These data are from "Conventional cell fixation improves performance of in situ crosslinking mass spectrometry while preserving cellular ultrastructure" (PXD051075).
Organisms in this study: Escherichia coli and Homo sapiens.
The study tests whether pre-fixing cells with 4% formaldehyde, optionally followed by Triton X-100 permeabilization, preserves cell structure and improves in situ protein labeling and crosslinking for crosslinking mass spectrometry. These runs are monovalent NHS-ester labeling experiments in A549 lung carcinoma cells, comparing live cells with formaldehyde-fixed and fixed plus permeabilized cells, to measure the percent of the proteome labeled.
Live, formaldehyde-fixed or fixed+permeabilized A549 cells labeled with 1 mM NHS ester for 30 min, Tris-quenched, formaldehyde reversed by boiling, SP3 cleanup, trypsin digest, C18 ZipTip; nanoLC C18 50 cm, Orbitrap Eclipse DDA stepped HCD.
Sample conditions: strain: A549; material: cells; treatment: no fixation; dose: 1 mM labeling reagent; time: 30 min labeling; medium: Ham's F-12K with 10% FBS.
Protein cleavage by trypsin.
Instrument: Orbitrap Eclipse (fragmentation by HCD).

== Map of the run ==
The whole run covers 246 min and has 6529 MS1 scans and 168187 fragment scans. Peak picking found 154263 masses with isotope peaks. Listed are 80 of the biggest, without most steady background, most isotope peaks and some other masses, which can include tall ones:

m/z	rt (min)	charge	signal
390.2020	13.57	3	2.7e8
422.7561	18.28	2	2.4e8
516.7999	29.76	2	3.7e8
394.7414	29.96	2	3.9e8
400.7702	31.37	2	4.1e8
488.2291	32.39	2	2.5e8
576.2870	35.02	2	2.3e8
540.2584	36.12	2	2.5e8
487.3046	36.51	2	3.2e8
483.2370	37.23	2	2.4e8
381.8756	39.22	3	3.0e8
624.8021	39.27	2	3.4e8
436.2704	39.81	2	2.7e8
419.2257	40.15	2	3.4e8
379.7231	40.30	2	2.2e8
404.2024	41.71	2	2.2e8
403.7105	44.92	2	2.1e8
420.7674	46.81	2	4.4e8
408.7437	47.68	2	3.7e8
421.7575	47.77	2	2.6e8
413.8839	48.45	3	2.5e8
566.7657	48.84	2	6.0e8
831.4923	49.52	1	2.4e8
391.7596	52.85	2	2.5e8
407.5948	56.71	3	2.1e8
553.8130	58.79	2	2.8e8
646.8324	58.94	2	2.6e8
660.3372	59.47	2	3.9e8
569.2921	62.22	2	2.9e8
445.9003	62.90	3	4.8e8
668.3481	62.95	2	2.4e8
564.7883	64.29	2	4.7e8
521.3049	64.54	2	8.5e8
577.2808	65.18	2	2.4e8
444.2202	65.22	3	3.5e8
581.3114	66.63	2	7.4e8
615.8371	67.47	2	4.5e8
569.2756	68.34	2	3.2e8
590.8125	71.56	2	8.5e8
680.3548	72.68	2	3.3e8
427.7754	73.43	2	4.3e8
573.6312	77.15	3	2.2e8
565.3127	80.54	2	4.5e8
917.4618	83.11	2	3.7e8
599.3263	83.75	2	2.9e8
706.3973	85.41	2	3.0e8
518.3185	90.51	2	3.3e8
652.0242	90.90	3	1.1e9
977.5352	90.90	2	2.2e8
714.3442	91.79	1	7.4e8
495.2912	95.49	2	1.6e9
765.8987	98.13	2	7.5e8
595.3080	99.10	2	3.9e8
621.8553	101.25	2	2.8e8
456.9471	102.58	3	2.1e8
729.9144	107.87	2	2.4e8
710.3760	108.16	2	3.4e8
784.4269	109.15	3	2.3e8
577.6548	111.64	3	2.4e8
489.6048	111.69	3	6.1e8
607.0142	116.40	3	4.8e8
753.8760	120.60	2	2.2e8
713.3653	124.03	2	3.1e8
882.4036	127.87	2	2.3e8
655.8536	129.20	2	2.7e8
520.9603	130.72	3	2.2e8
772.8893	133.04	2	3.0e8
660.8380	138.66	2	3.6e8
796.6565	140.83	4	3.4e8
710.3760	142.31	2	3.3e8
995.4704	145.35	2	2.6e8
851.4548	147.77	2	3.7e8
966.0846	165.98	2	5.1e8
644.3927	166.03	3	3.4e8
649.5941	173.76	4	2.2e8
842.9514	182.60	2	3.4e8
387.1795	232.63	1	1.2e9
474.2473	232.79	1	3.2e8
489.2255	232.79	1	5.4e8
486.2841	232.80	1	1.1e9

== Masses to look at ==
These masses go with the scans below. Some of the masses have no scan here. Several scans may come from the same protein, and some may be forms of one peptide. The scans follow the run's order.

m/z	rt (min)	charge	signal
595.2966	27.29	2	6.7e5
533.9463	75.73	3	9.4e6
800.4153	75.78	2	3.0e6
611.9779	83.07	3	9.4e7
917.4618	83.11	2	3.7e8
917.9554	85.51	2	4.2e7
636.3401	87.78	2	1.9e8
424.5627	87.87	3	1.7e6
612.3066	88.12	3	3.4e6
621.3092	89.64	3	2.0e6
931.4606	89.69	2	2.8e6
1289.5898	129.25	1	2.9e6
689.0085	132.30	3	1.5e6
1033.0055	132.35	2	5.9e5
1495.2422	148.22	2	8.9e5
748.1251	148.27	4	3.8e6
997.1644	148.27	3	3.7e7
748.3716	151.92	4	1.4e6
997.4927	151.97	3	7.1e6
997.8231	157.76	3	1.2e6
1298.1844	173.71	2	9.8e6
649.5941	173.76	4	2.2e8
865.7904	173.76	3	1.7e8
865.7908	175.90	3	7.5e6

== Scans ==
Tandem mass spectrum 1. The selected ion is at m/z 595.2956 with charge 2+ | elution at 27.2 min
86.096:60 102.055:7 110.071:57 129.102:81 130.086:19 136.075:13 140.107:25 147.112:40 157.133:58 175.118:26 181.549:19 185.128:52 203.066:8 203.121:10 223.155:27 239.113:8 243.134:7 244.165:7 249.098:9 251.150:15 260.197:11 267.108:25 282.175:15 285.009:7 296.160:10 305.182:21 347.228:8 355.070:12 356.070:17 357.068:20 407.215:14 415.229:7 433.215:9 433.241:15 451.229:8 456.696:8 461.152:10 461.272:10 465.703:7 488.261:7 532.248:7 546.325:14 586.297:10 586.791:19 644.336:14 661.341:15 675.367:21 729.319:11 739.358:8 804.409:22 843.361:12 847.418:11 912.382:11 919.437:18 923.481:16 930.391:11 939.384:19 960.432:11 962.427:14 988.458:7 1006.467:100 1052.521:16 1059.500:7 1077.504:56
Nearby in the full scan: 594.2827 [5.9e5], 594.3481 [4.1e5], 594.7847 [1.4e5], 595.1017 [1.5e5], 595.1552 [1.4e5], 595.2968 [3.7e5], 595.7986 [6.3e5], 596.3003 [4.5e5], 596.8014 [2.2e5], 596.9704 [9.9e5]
Marked peaks:
147.112 y1 +K
260.197 y2 +L
347.228 y3 +S
461.272 y4 +N
739.358 y6 +YD
923.481 y7 +K(prop)
1052.521 y8 +E
267.108 b2 +HE
451.229 b3 +K(prop)
729.319 b5 +YD
843.361 b6 +N
930.391 b7 +S
465.703 b7 2+
129.102 y1-H2O
130.086 y1-NH3
249.098 b2-H2O
433.215 b3-H2O
912.382 b7-H2O
456.696 b7-H2O 2+
239.113 a2
86.096 immonium L/I
102.055 immonium E
110.071 immonium H
136.075 immonium Y
Top hit: HEK(prop)YDNSLK, probability 0.90

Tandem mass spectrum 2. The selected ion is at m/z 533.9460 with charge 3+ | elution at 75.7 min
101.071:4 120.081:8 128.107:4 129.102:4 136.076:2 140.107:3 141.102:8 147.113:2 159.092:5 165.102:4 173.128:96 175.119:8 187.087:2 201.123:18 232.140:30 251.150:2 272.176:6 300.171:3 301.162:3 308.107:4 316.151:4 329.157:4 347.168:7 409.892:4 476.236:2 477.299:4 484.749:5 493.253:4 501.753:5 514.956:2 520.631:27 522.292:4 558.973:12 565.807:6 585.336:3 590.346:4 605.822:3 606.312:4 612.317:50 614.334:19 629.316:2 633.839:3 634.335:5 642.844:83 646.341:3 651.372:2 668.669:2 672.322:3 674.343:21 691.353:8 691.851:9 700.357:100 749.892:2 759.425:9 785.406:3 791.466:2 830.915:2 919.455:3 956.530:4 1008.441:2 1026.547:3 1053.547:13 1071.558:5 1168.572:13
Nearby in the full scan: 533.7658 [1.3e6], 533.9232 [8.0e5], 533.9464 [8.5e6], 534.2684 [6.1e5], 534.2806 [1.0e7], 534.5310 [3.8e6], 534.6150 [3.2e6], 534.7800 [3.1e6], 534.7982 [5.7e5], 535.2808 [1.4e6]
Marked peaks:
175.119 y1 +R
232.140 y2 +G
347.168 y3 +D
522.292 y8 2+
565.807 y9 2+ +S
614.334 y10 2+ +P
642.844 y11 2+ +G
700.357 y12 2+ +D
749.892 y13 2+ +V
201.123 b2 +TV
316.151 b3 +D
329.157 y3-H2O
672.322 y5-NH3
785.406 y6-NH3
1026.547 y8-NH3
605.822 y10-NH3 2+
633.839 y11-H2O 2+
634.335 y11-NH3 2+
691.353 y12-H2O 2+
691.851 y12-NH3 2+
173.128 a2
272.176 internal-LW-CO
300.171 internal-LW
159.092 immonium W
Top hit: TVDGPSGK(prop)LWRDGR, probability 0.90

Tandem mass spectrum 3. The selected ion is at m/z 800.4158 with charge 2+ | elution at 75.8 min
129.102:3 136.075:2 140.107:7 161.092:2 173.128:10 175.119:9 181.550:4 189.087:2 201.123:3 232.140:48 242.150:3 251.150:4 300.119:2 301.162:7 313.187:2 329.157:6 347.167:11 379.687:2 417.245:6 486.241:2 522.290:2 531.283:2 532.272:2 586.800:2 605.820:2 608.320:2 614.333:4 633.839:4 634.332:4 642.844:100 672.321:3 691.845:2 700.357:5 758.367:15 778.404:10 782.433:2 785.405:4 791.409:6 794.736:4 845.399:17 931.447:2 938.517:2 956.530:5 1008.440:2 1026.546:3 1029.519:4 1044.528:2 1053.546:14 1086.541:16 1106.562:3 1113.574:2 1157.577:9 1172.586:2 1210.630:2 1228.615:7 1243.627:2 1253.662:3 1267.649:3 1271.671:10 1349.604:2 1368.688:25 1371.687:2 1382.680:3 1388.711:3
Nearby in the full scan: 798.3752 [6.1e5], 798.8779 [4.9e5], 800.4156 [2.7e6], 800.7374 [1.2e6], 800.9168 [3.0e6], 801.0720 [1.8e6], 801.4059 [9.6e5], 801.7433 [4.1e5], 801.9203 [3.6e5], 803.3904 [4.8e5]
The same neutral mass as scan 2, in a different charge state and at about the same time. Shared peaks include scan 2's b2, y1, y2, y3, y8 2+, y10 2+, y11 2+ and y12 2+.
Marked peaks:
175.119 y1 +R
232.140 y2 +G
347.167 y3 +D
522.290 y8 2+
614.333 y10 2+ +PS
642.844 y11 2+ +G
700.357 y12 2+ +D
201.123 b2 +TV
1253.662 b11
1368.688 b12 +D
329.157 y3-H2O
486.241 y4-NH3
672.321 y5-NH3
785.405 y6-NH3
1026.546 y8-NH3
1113.574 y9-NH3
1210.630 y10-NH3
605.820 y10-NH3 2+
1267.649 y11-NH3
633.839 y11-H2O 2+
634.332 y11-NH3 2+
1382.680 y12-NH3
691.845 y12-NH3 2+
173.128 a2
791.409 p-H2O 2+
242.150 internal-GK(prop)
Top hit: TVDGPSGK(prop)LWRDGR, probability 0.90

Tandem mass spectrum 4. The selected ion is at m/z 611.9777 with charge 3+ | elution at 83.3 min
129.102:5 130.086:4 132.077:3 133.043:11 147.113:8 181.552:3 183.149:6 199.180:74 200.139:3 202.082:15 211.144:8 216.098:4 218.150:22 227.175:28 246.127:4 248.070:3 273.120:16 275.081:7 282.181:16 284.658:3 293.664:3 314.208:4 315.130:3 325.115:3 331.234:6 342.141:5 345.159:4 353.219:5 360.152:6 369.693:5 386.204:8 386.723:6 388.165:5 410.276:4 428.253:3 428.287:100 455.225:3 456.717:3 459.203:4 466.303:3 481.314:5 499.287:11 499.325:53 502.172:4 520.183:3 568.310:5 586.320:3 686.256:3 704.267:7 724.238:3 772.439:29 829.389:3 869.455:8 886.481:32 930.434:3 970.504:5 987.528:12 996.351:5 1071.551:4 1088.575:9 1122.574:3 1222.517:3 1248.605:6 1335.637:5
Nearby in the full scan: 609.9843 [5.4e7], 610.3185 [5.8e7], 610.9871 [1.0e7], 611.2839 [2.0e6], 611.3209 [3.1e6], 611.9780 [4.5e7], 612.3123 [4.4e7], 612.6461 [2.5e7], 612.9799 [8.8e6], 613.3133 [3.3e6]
Marked peaks:
147.113 y1 +K
218.150 y2 +A
331.234 y3 +L
428.287 y4 +P
499.325 y5 +A
772.439 y7 +C(cam)L
386.723 y7 2+
886.481 y8 +N
987.528 y9 +T
1088.575 y10 +T
1248.605 y11 +C(cam)
1335.637 y12 +S
227.175 b2 +II
314.208 b3 +S
428.253 b4 +N
499.287 b5 +A
586.320 b6 +S
1222.517 b11
129.102 y1-H2O
130.086 y1-NH3
200.139 y2-H2O
410.276 y4-H2O
869.455 y8-NH3
970.504 y9-NH3
1071.551 y10-NH3
568.310 b6-H2O
829.389 b8-H2O
930.434 b9-H2O
199.180 a2
183.149 internal-PL-CO
202.082 internal-SN
211.144 internal-PL
216.098 internal-TN
248.070 internal-SC(cam)
273.120 internal-SNA
275.081 internal-NC(cam)
282.181 internal-LAP
345.159 internal-C(cam)LA
353.219 internal-APLA
360.152 internal-SNAS
386.204 internal-ISNA
388.165 internal-NC(cam)L
459.203 internal-NC(cam)LA
133.043 immonium C(cam)
Top hit: IISNASC(cam)TTNC(cam)LAPLAK, probability 0.99

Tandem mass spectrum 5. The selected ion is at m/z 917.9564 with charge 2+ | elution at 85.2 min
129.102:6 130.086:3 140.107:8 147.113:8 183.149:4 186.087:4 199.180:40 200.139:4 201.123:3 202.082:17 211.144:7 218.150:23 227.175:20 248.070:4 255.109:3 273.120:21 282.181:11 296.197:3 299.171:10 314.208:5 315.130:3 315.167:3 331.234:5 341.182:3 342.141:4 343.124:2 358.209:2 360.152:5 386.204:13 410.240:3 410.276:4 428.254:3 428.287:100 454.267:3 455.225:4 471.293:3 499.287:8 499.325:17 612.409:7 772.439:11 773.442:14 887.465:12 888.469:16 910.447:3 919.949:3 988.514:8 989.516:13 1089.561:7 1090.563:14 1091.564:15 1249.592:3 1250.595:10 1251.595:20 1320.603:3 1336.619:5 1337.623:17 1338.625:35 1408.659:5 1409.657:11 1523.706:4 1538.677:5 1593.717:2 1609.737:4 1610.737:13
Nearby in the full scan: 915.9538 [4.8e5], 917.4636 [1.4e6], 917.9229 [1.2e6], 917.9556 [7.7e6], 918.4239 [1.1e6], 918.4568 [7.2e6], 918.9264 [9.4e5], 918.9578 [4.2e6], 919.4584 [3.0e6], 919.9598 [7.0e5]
Relative to scan 4, this peptide measures about 0.99 Da heavier. Shared peaks include scan 4's b4, b5, y1, y2, y3, y4, y5 and y7. Moved by the same mass: scan 4's y8 to 887.465, y9 to 988.514, y10 to 1089.561, y11 to 1249.592, y12 to 1336.619.
Marked peaks:
147.113 y1 +K
218.150 y2 +A
331.234 y3 +L
428.287 y4 +P
499.325 y5 +A
612.409 y6 +L
772.439 y7 +C(cam)
887.465 y8 +N(deam)
988.514 y9 +T
1089.561 y10 +T
1249.592 y11 +C(cam)
1336.619 y12 +S
227.175 b2 +II
314.208 b3 +S
428.254 b4 +N
499.287 b5 +A
129.102 y1-H2O
130.086 y1-NH3
200.139 y2-H2O
201.123 y2-NH3
410.276 y4-H2O
296.197 b3-H2O
410.240 b4-H2O
199.180 a2
471.293 a5
183.149 internal-PL-CO
186.087 internal-NA
202.082 internal-SN
211.144 internal-PL
248.070 internal-SC(cam)
255.109 internal-SNA-H2O
273.120 internal-SNA
282.181 internal-LAP
315.167 internal-ISN
360.152 internal-SNAS
386.204 internal-ISNA
Top hit: IISNASC(cam)TTN(deam)C(cam)LAPLAK, probability 0.99

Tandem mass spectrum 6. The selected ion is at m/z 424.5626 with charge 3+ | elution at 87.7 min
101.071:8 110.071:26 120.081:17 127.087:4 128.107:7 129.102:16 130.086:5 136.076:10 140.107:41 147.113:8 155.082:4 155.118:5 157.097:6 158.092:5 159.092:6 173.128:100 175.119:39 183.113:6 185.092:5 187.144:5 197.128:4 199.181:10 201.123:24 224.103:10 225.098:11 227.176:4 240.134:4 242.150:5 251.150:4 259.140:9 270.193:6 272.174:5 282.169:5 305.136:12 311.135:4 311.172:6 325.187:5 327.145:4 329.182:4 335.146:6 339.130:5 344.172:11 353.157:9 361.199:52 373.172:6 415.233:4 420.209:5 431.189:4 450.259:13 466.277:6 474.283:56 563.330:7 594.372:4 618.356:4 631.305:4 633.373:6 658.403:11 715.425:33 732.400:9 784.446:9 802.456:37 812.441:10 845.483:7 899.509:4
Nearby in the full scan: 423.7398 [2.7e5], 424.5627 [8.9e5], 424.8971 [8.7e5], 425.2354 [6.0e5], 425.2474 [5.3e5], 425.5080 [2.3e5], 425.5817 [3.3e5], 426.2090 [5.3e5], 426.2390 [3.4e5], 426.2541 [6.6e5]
Compared with scan 2, this peptide measures about 328.15 Da lighter. Shared peaks include scan 2's b2 and y1. Moved by the same mass, divided by the ion's charge: that scan's y10 2+ to 450.259 (y7 2+ here).
Marked peaks:
175.119 y1 +R
361.199 y2 +W
474.283 y3 +L
658.403 y4 +K(prop)
715.425 y5 +G
802.456 y6 +S
899.509 y7 +P
450.259 y7 2+
201.123 b2 +TV
373.172 b4 +DG
158.092 y1-NH3
344.172 y2-NH3
784.446 y6-H2O
183.113 b2-H2O
173.128 a2
127.087 internal-GP-CO
155.082 internal-GP
157.097 internal-PS-CO
185.092 internal-PS
242.150 internal-GK(prop)
311.172 internal-SGK(prop)-H2O
329.182 internal-SGK(prop)
159.092 immonium W
Top hit: TVDGPSGK(prop)LWR, probability 0.90

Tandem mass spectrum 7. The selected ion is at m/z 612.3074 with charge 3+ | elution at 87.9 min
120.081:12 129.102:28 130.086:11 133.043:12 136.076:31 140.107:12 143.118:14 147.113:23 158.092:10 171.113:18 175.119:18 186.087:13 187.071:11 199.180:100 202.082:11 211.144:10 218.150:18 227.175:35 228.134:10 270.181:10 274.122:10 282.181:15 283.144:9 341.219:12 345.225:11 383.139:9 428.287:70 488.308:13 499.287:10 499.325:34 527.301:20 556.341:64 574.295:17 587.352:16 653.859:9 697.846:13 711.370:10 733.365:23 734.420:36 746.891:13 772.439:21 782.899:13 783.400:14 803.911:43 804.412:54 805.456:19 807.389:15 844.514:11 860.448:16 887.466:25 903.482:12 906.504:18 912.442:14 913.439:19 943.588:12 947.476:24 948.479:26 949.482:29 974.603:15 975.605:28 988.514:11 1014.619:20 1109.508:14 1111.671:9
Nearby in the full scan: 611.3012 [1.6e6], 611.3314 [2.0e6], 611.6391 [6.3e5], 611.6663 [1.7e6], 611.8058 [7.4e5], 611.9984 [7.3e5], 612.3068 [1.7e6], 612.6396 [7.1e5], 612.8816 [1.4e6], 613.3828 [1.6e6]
The same neutral mass as scan 5, at another charge, but 3 min later. Shared peaks include scan 5's b5, y1, y2, y4, y5, y7, y8 and y9.
Marked peaks:
147.113 y1 +K
218.150 y2 +A
428.287 y4 +PL
499.325 y5 +A
772.439 y7 +C(cam)L
887.466 y8 +N(deam)
988.514 y9 +T
227.175 b2 +II
499.287 b5 +SNA
129.102 y1-H2O
130.086 y1-NH3
199.180 a2
282.181 internal-LAP
133.043 immonium C(cam)
Top hit: IISNASC(cam)TTN(deam)C(cam)LAPLAK, probability 0.99

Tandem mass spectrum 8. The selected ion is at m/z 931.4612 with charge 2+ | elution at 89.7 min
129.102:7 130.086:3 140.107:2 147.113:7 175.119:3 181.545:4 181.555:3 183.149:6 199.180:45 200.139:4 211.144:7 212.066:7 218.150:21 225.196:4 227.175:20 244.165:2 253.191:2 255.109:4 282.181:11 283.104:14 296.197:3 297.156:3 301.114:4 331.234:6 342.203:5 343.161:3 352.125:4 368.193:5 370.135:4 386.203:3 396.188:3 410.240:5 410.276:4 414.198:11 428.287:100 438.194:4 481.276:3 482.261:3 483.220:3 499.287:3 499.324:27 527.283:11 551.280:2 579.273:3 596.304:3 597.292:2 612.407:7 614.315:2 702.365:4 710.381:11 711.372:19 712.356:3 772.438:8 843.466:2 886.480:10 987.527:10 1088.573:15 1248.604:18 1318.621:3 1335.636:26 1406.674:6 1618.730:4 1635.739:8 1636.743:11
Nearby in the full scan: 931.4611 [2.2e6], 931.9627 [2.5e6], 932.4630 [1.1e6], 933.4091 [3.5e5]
Compared with scan 4, this peptide measures about 28.00 Da heavier. Shared peaks include scan 4's y4, y5, y7, y8, y9, y10, y11 and y12. Shifted by that mass: that scan's b3 to 342.203, b5 to 527.283, b6 to 614.315.
Marked peaks:
147.113 y1 +K
218.150 y2 +A
331.234 y3 +L
428.287 y4 +P
499.324 y5 +A
612.407 y6 +L
772.438 y7 +C(cam)
886.480 y8 +N
987.527 y9 +T
1088.573 y10 +T
1248.604 y11 +C(cam)
1335.636 y12 +S
1406.674 y13 +A
1635.739 y15 +S(fo)N
227.175 b2 +II
342.203 b3 +S(fo)
527.283 b5 +NA
614.315 b6 +S
129.102 y1-H2O
130.086 y1-NH3
200.139 y2-H2O
410.276 y4-H2O
1318.621 y12-NH3
1618.730 y15-NH3
596.304 b6-H2O
597.292 b6-NH3
199.180 a2
499.287 a5
183.149 internal-PL-CO
211.144 internal-PL
282.181 internal-LAP
283.104 internal-S(fo)NA-H2O
301.114 internal-S(fo)NA
343.161 internal-IS(fo)N
414.198 internal-IS(fo)NA
1636.743 y15 iso1
Top hit: IIS(fo)NASC(cam)TTNC(cam)LAPLAK, probability 0.85

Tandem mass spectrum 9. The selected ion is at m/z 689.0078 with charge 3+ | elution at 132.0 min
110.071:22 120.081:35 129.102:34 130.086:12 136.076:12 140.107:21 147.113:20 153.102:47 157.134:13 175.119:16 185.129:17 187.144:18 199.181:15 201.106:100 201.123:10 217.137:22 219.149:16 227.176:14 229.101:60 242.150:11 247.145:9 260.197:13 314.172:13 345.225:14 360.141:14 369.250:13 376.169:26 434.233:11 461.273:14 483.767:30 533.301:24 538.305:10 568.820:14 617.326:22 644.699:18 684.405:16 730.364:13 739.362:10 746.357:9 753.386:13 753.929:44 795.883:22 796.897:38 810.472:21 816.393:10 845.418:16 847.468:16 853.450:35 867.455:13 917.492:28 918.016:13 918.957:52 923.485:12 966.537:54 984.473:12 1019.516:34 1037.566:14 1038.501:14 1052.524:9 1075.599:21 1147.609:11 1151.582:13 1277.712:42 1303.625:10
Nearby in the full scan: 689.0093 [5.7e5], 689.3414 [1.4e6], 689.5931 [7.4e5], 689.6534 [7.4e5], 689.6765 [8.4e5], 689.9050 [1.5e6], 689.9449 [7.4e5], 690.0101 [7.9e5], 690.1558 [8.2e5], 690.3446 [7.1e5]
Compared with scan 1, the neutral mass is about 875.42 Da heavier. Recurring here: that scan's y1, y2, y4, y6, y7 and y8.
Marked peaks:
147.113 y1 +K
260.197 y2 +L
461.273 y4 +NS
739.362 y6 +YD
923.485 y7 +K(prop)
1052.524 y8 +E
1303.625 y10 +NH
730.364 y12 2+ +GV
795.883 y13 2+ +M
845.418 y14 2+ +V
918.957 y15 2+ +F
984.473 y16 2+ +M
229.101 b2 +PM
376.169 b3 +F
129.102 y1-H2O
130.086 y1-NH3
201.106 a2
110.071 immonium H
120.081 immonium F
136.076 immonium Y
Top hit: PMFVMGVNHEK(prop)YDNSLK, probability 0.90

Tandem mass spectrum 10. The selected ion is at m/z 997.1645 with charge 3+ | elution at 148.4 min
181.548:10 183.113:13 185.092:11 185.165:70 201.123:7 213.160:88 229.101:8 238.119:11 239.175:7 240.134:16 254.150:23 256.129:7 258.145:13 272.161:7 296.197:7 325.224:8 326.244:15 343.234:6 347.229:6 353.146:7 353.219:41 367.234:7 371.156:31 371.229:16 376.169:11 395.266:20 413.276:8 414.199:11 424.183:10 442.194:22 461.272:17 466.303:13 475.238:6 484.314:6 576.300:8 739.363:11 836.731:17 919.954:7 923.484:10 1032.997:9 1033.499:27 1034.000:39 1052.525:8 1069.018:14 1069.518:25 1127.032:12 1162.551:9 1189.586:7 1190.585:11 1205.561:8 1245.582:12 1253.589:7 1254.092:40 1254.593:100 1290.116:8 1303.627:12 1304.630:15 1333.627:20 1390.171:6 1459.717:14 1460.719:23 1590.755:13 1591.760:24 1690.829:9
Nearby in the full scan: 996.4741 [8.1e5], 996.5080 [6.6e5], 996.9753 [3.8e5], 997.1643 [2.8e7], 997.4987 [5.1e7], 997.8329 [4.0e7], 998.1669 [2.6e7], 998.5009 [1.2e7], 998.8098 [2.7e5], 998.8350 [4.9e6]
Compared with scan 9, this peptide measures about 924.47 Da heavier. The peaks in common include scan 9's y4, y6, y7, y8 and y10.
Marked peaks:
347.229 y3 +SLK
461.272 y4 +N
576.300 y5 +D
739.363 y6 +Y
923.484 y7 +K(prop)
1052.525 y8 +E
1189.586 y9 +H
1303.627 y10 +N
1459.717 y12 +GV
1590.755 y13 +M
1032.997 y17 2+
1253.589 y22 2+
213.160 b2 +VI
326.244 b3 +I
413.276 b4 +S
484.314 b5 +A
1034.000 b20 2+
395.266 b4-H2O
466.303 b5-H2O
185.165 a2
238.119 internal-SAP-H2O
254.150 internal-ISA-H2O
256.129 internal-SAP
272.161 internal-ISA
371.156 internal-PSAD
376.169 internal-PMF
442.194 internal-PSADA
475.238 internal-PMFV
1190.585 y9 iso1
1304.630 y10 iso1
1460.719 y12 iso1
1591.760 y13 iso1
Top hit: VIISAPSADAPMFVMGVNHEK(prop)YDNSLK, probability 0.90

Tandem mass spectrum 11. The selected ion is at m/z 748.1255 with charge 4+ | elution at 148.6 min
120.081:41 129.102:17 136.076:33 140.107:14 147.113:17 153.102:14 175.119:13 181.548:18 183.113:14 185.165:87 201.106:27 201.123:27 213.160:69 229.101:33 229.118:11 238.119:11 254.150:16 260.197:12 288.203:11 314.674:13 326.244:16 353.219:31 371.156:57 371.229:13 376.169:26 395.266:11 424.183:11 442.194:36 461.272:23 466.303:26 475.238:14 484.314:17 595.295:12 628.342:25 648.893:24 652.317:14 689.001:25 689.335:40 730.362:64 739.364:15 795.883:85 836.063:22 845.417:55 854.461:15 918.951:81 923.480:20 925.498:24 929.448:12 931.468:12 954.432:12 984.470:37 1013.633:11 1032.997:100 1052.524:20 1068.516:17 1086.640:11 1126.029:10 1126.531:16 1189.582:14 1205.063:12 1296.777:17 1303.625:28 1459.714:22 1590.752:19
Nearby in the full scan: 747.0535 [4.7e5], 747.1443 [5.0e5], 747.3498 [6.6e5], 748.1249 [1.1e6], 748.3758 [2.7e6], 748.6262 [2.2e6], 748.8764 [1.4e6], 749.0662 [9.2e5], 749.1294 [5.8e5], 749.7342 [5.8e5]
Same neutral mass as scan 10, in a different charge state and at about the same time. Recurring here: that scan's y6, y7, y8, y9, y10, y12, y13 and y17 2+.
Marked peaks:
147.113 y1 +K
260.197 y2 +L
461.272 y4 +NS
739.364 y6 +YD
923.480 y7 +K(prop)
1052.524 y8 +E
1189.582 y9 +H
595.295 y9 2+
1303.625 y10 +N
652.317 y10 2+
1459.714 y12 +GV
730.362 y12 2+
1590.752 y13 +M
795.883 y13 2+
845.417 y14 2+ +V
918.951 y15 2+ +F
984.470 y16 2+ +M
1032.997 y17 2+ +P
689.001 y17 3+
1068.516 y18 2+ +A
1126.029 y19 2+ +D
1205.063 y21 2+ +SA
836.063 y22 3+ +P
213.160 b2 +VI
326.244 b3 +I
484.314 b5 +SA
854.461 b9
925.498 b10 +A
129.102 y1-H2O
395.266 b4-H2O
466.303 b5-H2O
185.165 a2
183.113 internal-IS-H2O
201.106 internal-PM-CO
201.123 internal-IS
229.101 internal-PM
371.156 internal-PSAD
376.169 internal-PMF
442.194 internal-PSADA
475.238 internal-PMFV
120.081 immonium F
136.076 immonium Y
689.335 y17 3+ iso1
1126.531 y19 2+ iso1
Top hit: VIISAPSADAPMFVMGVNHEK(prop)YDNSLK, probability 0.90

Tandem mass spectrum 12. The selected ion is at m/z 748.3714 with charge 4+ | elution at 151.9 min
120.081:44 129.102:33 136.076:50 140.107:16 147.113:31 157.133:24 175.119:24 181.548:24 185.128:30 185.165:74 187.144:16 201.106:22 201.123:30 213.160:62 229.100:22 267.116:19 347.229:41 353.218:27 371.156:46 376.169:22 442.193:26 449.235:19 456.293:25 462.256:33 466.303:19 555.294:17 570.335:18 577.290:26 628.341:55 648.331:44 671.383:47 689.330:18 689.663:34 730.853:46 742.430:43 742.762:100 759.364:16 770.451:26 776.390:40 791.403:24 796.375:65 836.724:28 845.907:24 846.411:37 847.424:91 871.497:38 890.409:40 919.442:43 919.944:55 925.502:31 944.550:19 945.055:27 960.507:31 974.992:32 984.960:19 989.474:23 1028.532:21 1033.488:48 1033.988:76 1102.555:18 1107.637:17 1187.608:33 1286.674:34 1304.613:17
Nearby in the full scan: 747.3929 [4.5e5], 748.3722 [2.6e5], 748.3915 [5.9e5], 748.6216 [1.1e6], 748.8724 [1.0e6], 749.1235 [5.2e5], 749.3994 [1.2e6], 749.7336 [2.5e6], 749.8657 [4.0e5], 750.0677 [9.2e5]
Marked peaks:
147.113 y1 +K
347.229 y3 +SL
1304.613 y10
730.853 y12 2+ +GV
796.375 y13 2+ +M
845.907 y14 2+ +V
919.442 y15 2+ +F
984.960 y16 2+ +M
1033.488 y17 2+ +P
689.330 y17 3+
213.160 b2 +VI
925.502 b10
1033.988 b20 2+
129.102 y1-H2O
466.303 b5-H2O
185.165 a2
371.156 internal-PSAD
376.169 internal-PMF
442.193 internal-PSADA
120.081 immonium F
136.076 immonium Y
689.663 y17 3+ iso1
846.411 y14 2+ iso1
919.944 y15 2+ iso1
Top hit: VIISAPSADAPMFVMGVNHEK(cam)YDNSLK, probability 0.30; else VIISAPSADAPMFVMGVNH(cam)EKYDNSLK, probability 0.05

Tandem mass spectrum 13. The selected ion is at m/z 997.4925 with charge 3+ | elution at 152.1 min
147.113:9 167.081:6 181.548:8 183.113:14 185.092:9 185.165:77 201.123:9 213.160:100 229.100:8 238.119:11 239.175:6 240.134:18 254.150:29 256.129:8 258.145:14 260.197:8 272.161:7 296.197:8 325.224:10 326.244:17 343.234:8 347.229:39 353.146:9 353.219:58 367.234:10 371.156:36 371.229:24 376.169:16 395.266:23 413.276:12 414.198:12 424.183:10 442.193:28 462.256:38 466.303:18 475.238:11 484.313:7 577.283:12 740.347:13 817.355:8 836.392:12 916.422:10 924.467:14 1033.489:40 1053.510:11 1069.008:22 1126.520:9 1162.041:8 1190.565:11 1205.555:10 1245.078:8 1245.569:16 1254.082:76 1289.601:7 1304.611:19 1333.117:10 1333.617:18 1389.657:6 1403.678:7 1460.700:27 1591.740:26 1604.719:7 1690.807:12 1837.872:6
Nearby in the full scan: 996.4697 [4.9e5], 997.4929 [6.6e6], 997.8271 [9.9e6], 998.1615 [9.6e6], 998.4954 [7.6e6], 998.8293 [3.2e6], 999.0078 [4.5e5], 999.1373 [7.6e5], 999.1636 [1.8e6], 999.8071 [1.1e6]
Relative to scan 11, the neutral mass is about 0.98 Da heavier. Recurring here: that scan's b2, b3, b5, y1 and y2. Moved by the same mass: that scan's y7 to 924.467, y8 to 1053.510, y9 to 1190.565, y10 to 1304.611, y12 to 1460.700.
Marked peaks:
147.113 y1 +K
260.197 y2 +L
347.229 y3 +S
924.467 y7
1053.510 y8 +E
1190.565 y9 +H
1304.611 y10 +N
1403.678 y11 +V
1460.700 y12 +G
1591.740 y13 +M
1690.807 y14 +V
1837.872 y15 +F
1033.489 y17 2+ +PM
1069.008 y18 2+ +A
1126.520 y19 2+ +D
1162.041 y20 2+ +A
1205.555 y21 2+ +S
1254.082 y22 2+ +P
1289.601 y23 2+ +A
1333.117 y24 2+ +S
1389.657 y25 2+ +I
213.160 b2 +VI
326.244 b3 +I
413.276 b4 +S
484.313 b5 +A
1245.078 y22-H2O 2+
1245.569 y22-NH3 2+
395.266 b4-H2O
466.303 b5-H2O
185.165 a2
167.081 internal-PS-H2O
183.113 internal-IS-H2O
185.092 internal-PS
201.123 internal-IS
229.100 internal-PM
238.119 internal-SAP-H2O
254.150 internal-ISA-H2O
256.129 internal-SAP
272.161 internal-ISA
371.156 internal-PSAD
376.169 internal-PMF
442.193 internal-PSADA
475.238 internal-PMFV
1333.617 y24 2+ iso1
Top hit: VIISAPSADAPMFVMGVNHEK(cam)YDNSLK, probability 0.60; else VIISAPSADAPMFVMGVNHEKYD(cam)NSLK, probability 0.15

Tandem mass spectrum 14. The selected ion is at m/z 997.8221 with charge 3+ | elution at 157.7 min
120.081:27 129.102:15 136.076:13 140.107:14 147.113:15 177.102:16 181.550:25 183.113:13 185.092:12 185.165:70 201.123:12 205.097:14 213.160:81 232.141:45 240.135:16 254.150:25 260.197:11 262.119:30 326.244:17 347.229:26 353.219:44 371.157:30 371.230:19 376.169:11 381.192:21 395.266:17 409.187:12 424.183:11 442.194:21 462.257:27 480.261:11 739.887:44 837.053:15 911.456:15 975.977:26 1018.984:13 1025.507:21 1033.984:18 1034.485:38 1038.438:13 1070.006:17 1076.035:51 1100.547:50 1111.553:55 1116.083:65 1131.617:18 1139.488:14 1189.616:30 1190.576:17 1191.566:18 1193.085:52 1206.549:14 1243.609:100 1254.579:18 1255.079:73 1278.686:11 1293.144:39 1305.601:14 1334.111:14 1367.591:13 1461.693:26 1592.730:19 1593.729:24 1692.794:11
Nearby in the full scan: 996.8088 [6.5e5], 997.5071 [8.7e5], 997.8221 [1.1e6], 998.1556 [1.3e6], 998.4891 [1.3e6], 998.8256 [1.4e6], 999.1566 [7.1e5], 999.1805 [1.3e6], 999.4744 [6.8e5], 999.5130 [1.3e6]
Marked peaks:
147.113 y1 +K
260.197 y2 +L
347.229 y3 +S
1191.566 y9
1305.601 y10 +N
1461.693 y12 +GV
1592.730 y13 +M
1033.984 y17 2+
1254.579 y22 2+
213.160 b2 +VI
326.244 b3 +I
129.102 y1-H2O
395.266 b4-H2O
185.165 a2
371.157 internal-PSAD
376.169 internal-PMF
442.194 internal-PSADA
120.081 immonium F
136.076 immonium Y
1034.485 y17 2+ iso1
1593.729 y13 iso1
Top hit: VIISAPSADAPMFVMGVNHEK(cm)YDNSLK, probability 0.35

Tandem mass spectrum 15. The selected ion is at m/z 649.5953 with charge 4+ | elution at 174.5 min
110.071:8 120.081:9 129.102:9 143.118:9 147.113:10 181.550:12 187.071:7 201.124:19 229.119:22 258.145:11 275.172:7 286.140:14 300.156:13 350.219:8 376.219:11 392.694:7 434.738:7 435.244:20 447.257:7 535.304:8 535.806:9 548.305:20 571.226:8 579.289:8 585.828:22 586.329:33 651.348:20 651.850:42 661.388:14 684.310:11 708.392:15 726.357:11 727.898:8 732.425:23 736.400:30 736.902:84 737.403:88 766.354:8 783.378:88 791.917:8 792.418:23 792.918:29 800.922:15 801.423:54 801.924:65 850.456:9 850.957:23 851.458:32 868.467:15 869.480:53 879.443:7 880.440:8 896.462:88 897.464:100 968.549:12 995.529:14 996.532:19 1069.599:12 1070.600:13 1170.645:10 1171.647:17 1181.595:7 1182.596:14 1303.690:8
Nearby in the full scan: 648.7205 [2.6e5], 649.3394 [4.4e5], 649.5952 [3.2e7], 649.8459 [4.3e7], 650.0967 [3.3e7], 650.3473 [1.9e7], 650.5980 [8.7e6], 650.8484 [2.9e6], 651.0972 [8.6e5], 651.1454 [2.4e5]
Marked peaks:
147.113 y1 +K
275.172 y2 +Q
376.219 y3 +T
447.257 y4 +A
548.305 y5 +T
661.388 y6 +I
732.425 y7 +A
869.480 y8 +H
435.244 y8 2+
968.549 y9 +V
1069.599 y10 +T
535.304 y10 2+
1170.645 y11 +T
585.828 y11 2+
651.348 y12 2+ +M
736.400 y14 2+ +GL
800.922 y15 2+ +E
850.456 y16 2+ +V
350.219 b3 +VIH
579.289 b5 +DN
726.357 b6 +F
783.378 b7 +G
896.462 b8 +I
995.529 b9 +V
1181.595 b11 +EG
129.102 y1-H2O
258.145 y2-NH3
791.917 y15-H2O 2+
766.354 b7-NH3
879.443 b8-NH3
868.467 a8
187.071 internal-EG
201.124 internal-TV
229.119 internal-VE
286.140 internal-VEG
300.156 internal-EGL
110.071 immonium H
120.081 immonium F
535.806 y10 2+ iso1
897.464 b8 iso1
1070.600 y10 iso1
Top hit: VIHDNFGIVEGLMTTVHAITATQK, probability 0.99

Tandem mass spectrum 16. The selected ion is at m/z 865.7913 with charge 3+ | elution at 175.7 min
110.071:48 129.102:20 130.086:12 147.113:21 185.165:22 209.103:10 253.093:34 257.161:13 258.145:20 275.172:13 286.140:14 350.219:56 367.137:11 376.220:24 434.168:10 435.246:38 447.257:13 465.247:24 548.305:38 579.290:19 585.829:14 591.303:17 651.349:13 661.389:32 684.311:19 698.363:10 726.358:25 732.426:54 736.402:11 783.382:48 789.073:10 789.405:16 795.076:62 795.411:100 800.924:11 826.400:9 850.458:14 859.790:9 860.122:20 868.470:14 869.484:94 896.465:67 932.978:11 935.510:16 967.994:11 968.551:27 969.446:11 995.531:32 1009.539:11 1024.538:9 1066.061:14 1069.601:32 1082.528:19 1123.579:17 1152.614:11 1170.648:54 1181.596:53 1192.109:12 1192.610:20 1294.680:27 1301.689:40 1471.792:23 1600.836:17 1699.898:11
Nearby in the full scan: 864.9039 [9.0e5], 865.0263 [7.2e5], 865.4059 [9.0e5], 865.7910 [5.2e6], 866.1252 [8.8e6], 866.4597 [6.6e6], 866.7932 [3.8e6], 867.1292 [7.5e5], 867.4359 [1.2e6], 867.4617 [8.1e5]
The same neutral mass as scan 15, at another charge. Recurring here: scan 15's y9, y10, y11, y11 2+, y12 2+, y14 2+, y15 2+ and y16 2+.
Marked peaks:
147.113 y1 +K
275.172 y2 +Q
376.220 y3 +T
447.257 y4 +A
548.305 y5 +T
661.389 y6 +I
732.426 y7 +A
869.484 y8 +H
435.246 y8 2+
968.551 y9 +V
1069.601 y10 +T
1170.648 y11 +T
585.829 y11 2+
1301.689 y12 +M
651.349 y12 2+
1471.792 y14 +GL
736.402 y14 2+
1600.836 y15 +E
800.924 y15 2+
1699.898 y16 +V
850.458 y16 2+
935.510 y18 2+ +GI
1066.061 y20 2+ +NF
1123.579 y21 2+ +D
1192.109 y22 2+ +H
795.076 y22 3+
350.219 b3 +VIH
465.247 b4 +D
579.290 b5 +N
726.358 b6 +F
783.382 b7 +G
896.465 b8 +I
995.531 b9 +V
1181.596 b11 +EG
591.303 b11 2+
1294.680 b12 +L
967.994 b18 2+
1024.538 b19 2+ +I
129.102 y1-H2O
130.086 y1-NH3
257.161 y2-H2O
258.145 y2-NH3
185.165 a2
698.363 a6
868.470 a8
859.790 p-H2O 3+
860.122 p-NH3 3+
209.103 internal-HA
253.093 internal-HD
286.140 internal-VEG
367.137 internal-HDN
434.168 internal-DNFG
110.071 immonium H
795.411 y22 3+ iso1
1192.610 y22 2+ iso1
Top hit: VIHDNFGIVEGLMTTVHAITATQK, probability 0.99

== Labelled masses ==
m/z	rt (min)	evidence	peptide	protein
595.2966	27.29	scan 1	HEK(prop)YDNSLK	GAPDH
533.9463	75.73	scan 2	TVDGPSGK(prop)LWRDGR	GAPDH
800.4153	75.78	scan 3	TVDGPSGK(prop)LWRDGR	GAPDH
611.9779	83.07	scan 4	IISNASC(cam)TTNC(cam)LAPLAK	GAPDH
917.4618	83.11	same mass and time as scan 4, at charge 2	IISNASC(cam)TTNC(cam)LAPLAK	GAPDH
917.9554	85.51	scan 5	IISNASC(cam)TTN(deam)C(cam)LAPLAK	GAPDH
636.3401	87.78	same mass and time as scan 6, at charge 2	TVDGPSGK(prop)LWR	GAPDH
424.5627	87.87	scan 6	TVDGPSGK(prop)LWR	GAPDH
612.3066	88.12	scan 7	IISNASC(cam)TTN(deam)C(cam)LAPLAK	GAPDH
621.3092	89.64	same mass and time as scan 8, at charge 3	IIS(fo)NASC(cam)TTNC(cam)LAPLAK	GAPDH
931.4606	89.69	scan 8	IIS(fo)NASC(cam)TTNC(cam)LAPLAK	GAPDH
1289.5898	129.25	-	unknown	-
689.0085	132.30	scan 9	PMFVMGVNHEK(prop)YDNSLK	GAPDH
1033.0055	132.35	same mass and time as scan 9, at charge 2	PMFVMGVNHEK(prop)YDNSLK	GAPDH
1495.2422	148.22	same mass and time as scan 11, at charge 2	VIISAPSADAPMFVMGVNHEK(prop)YDNSLK	GAPDH
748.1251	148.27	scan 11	VIISAPSADAPMFVMGVNHEK(prop)YDNSLK	GAPDH
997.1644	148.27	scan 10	VIISAPSADAPMFVMGVNHEK(prop)YDNSLK	GAPDH
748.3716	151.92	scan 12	VIISAPSADAPMFVMGVNHEK(cam)YDNSLK (only a guess)	GAPDH, if the peptide is right
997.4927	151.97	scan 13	VIISAPSADAPMFVMGVNHEK(cam)YDNSLK (uncertain)	GAPDH, if the peptide is right
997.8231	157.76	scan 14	VIISAPSADAPMFVMGVNHEK(cm)YDNSLK (only a guess)	GAPDH, if the peptide is right
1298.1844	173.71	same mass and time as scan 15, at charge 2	VIHDNFGIVEGLMTTVHAITATQK	GAPDH
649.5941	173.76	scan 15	VIHDNFGIVEGLMTTVHAITATQK	GAPDH
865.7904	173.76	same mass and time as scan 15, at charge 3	VIHDNFGIVEGLMTTVHAITATQK	GAPDH
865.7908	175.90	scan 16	VIHDNFGIVEGLMTTVHAITATQK	GAPDH

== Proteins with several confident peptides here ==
- Scans 1, 2, 3, 4, 5, 6, 7, 8, 9, 10, 11, 15 and 16: 7 peptides of Glyceraldehyde-3-phosphate dehydrogenase (GAPDH, P04406). These scans cover residues 119-200 of its 335 residues. Scans 12, 13 and 14 may belong here too.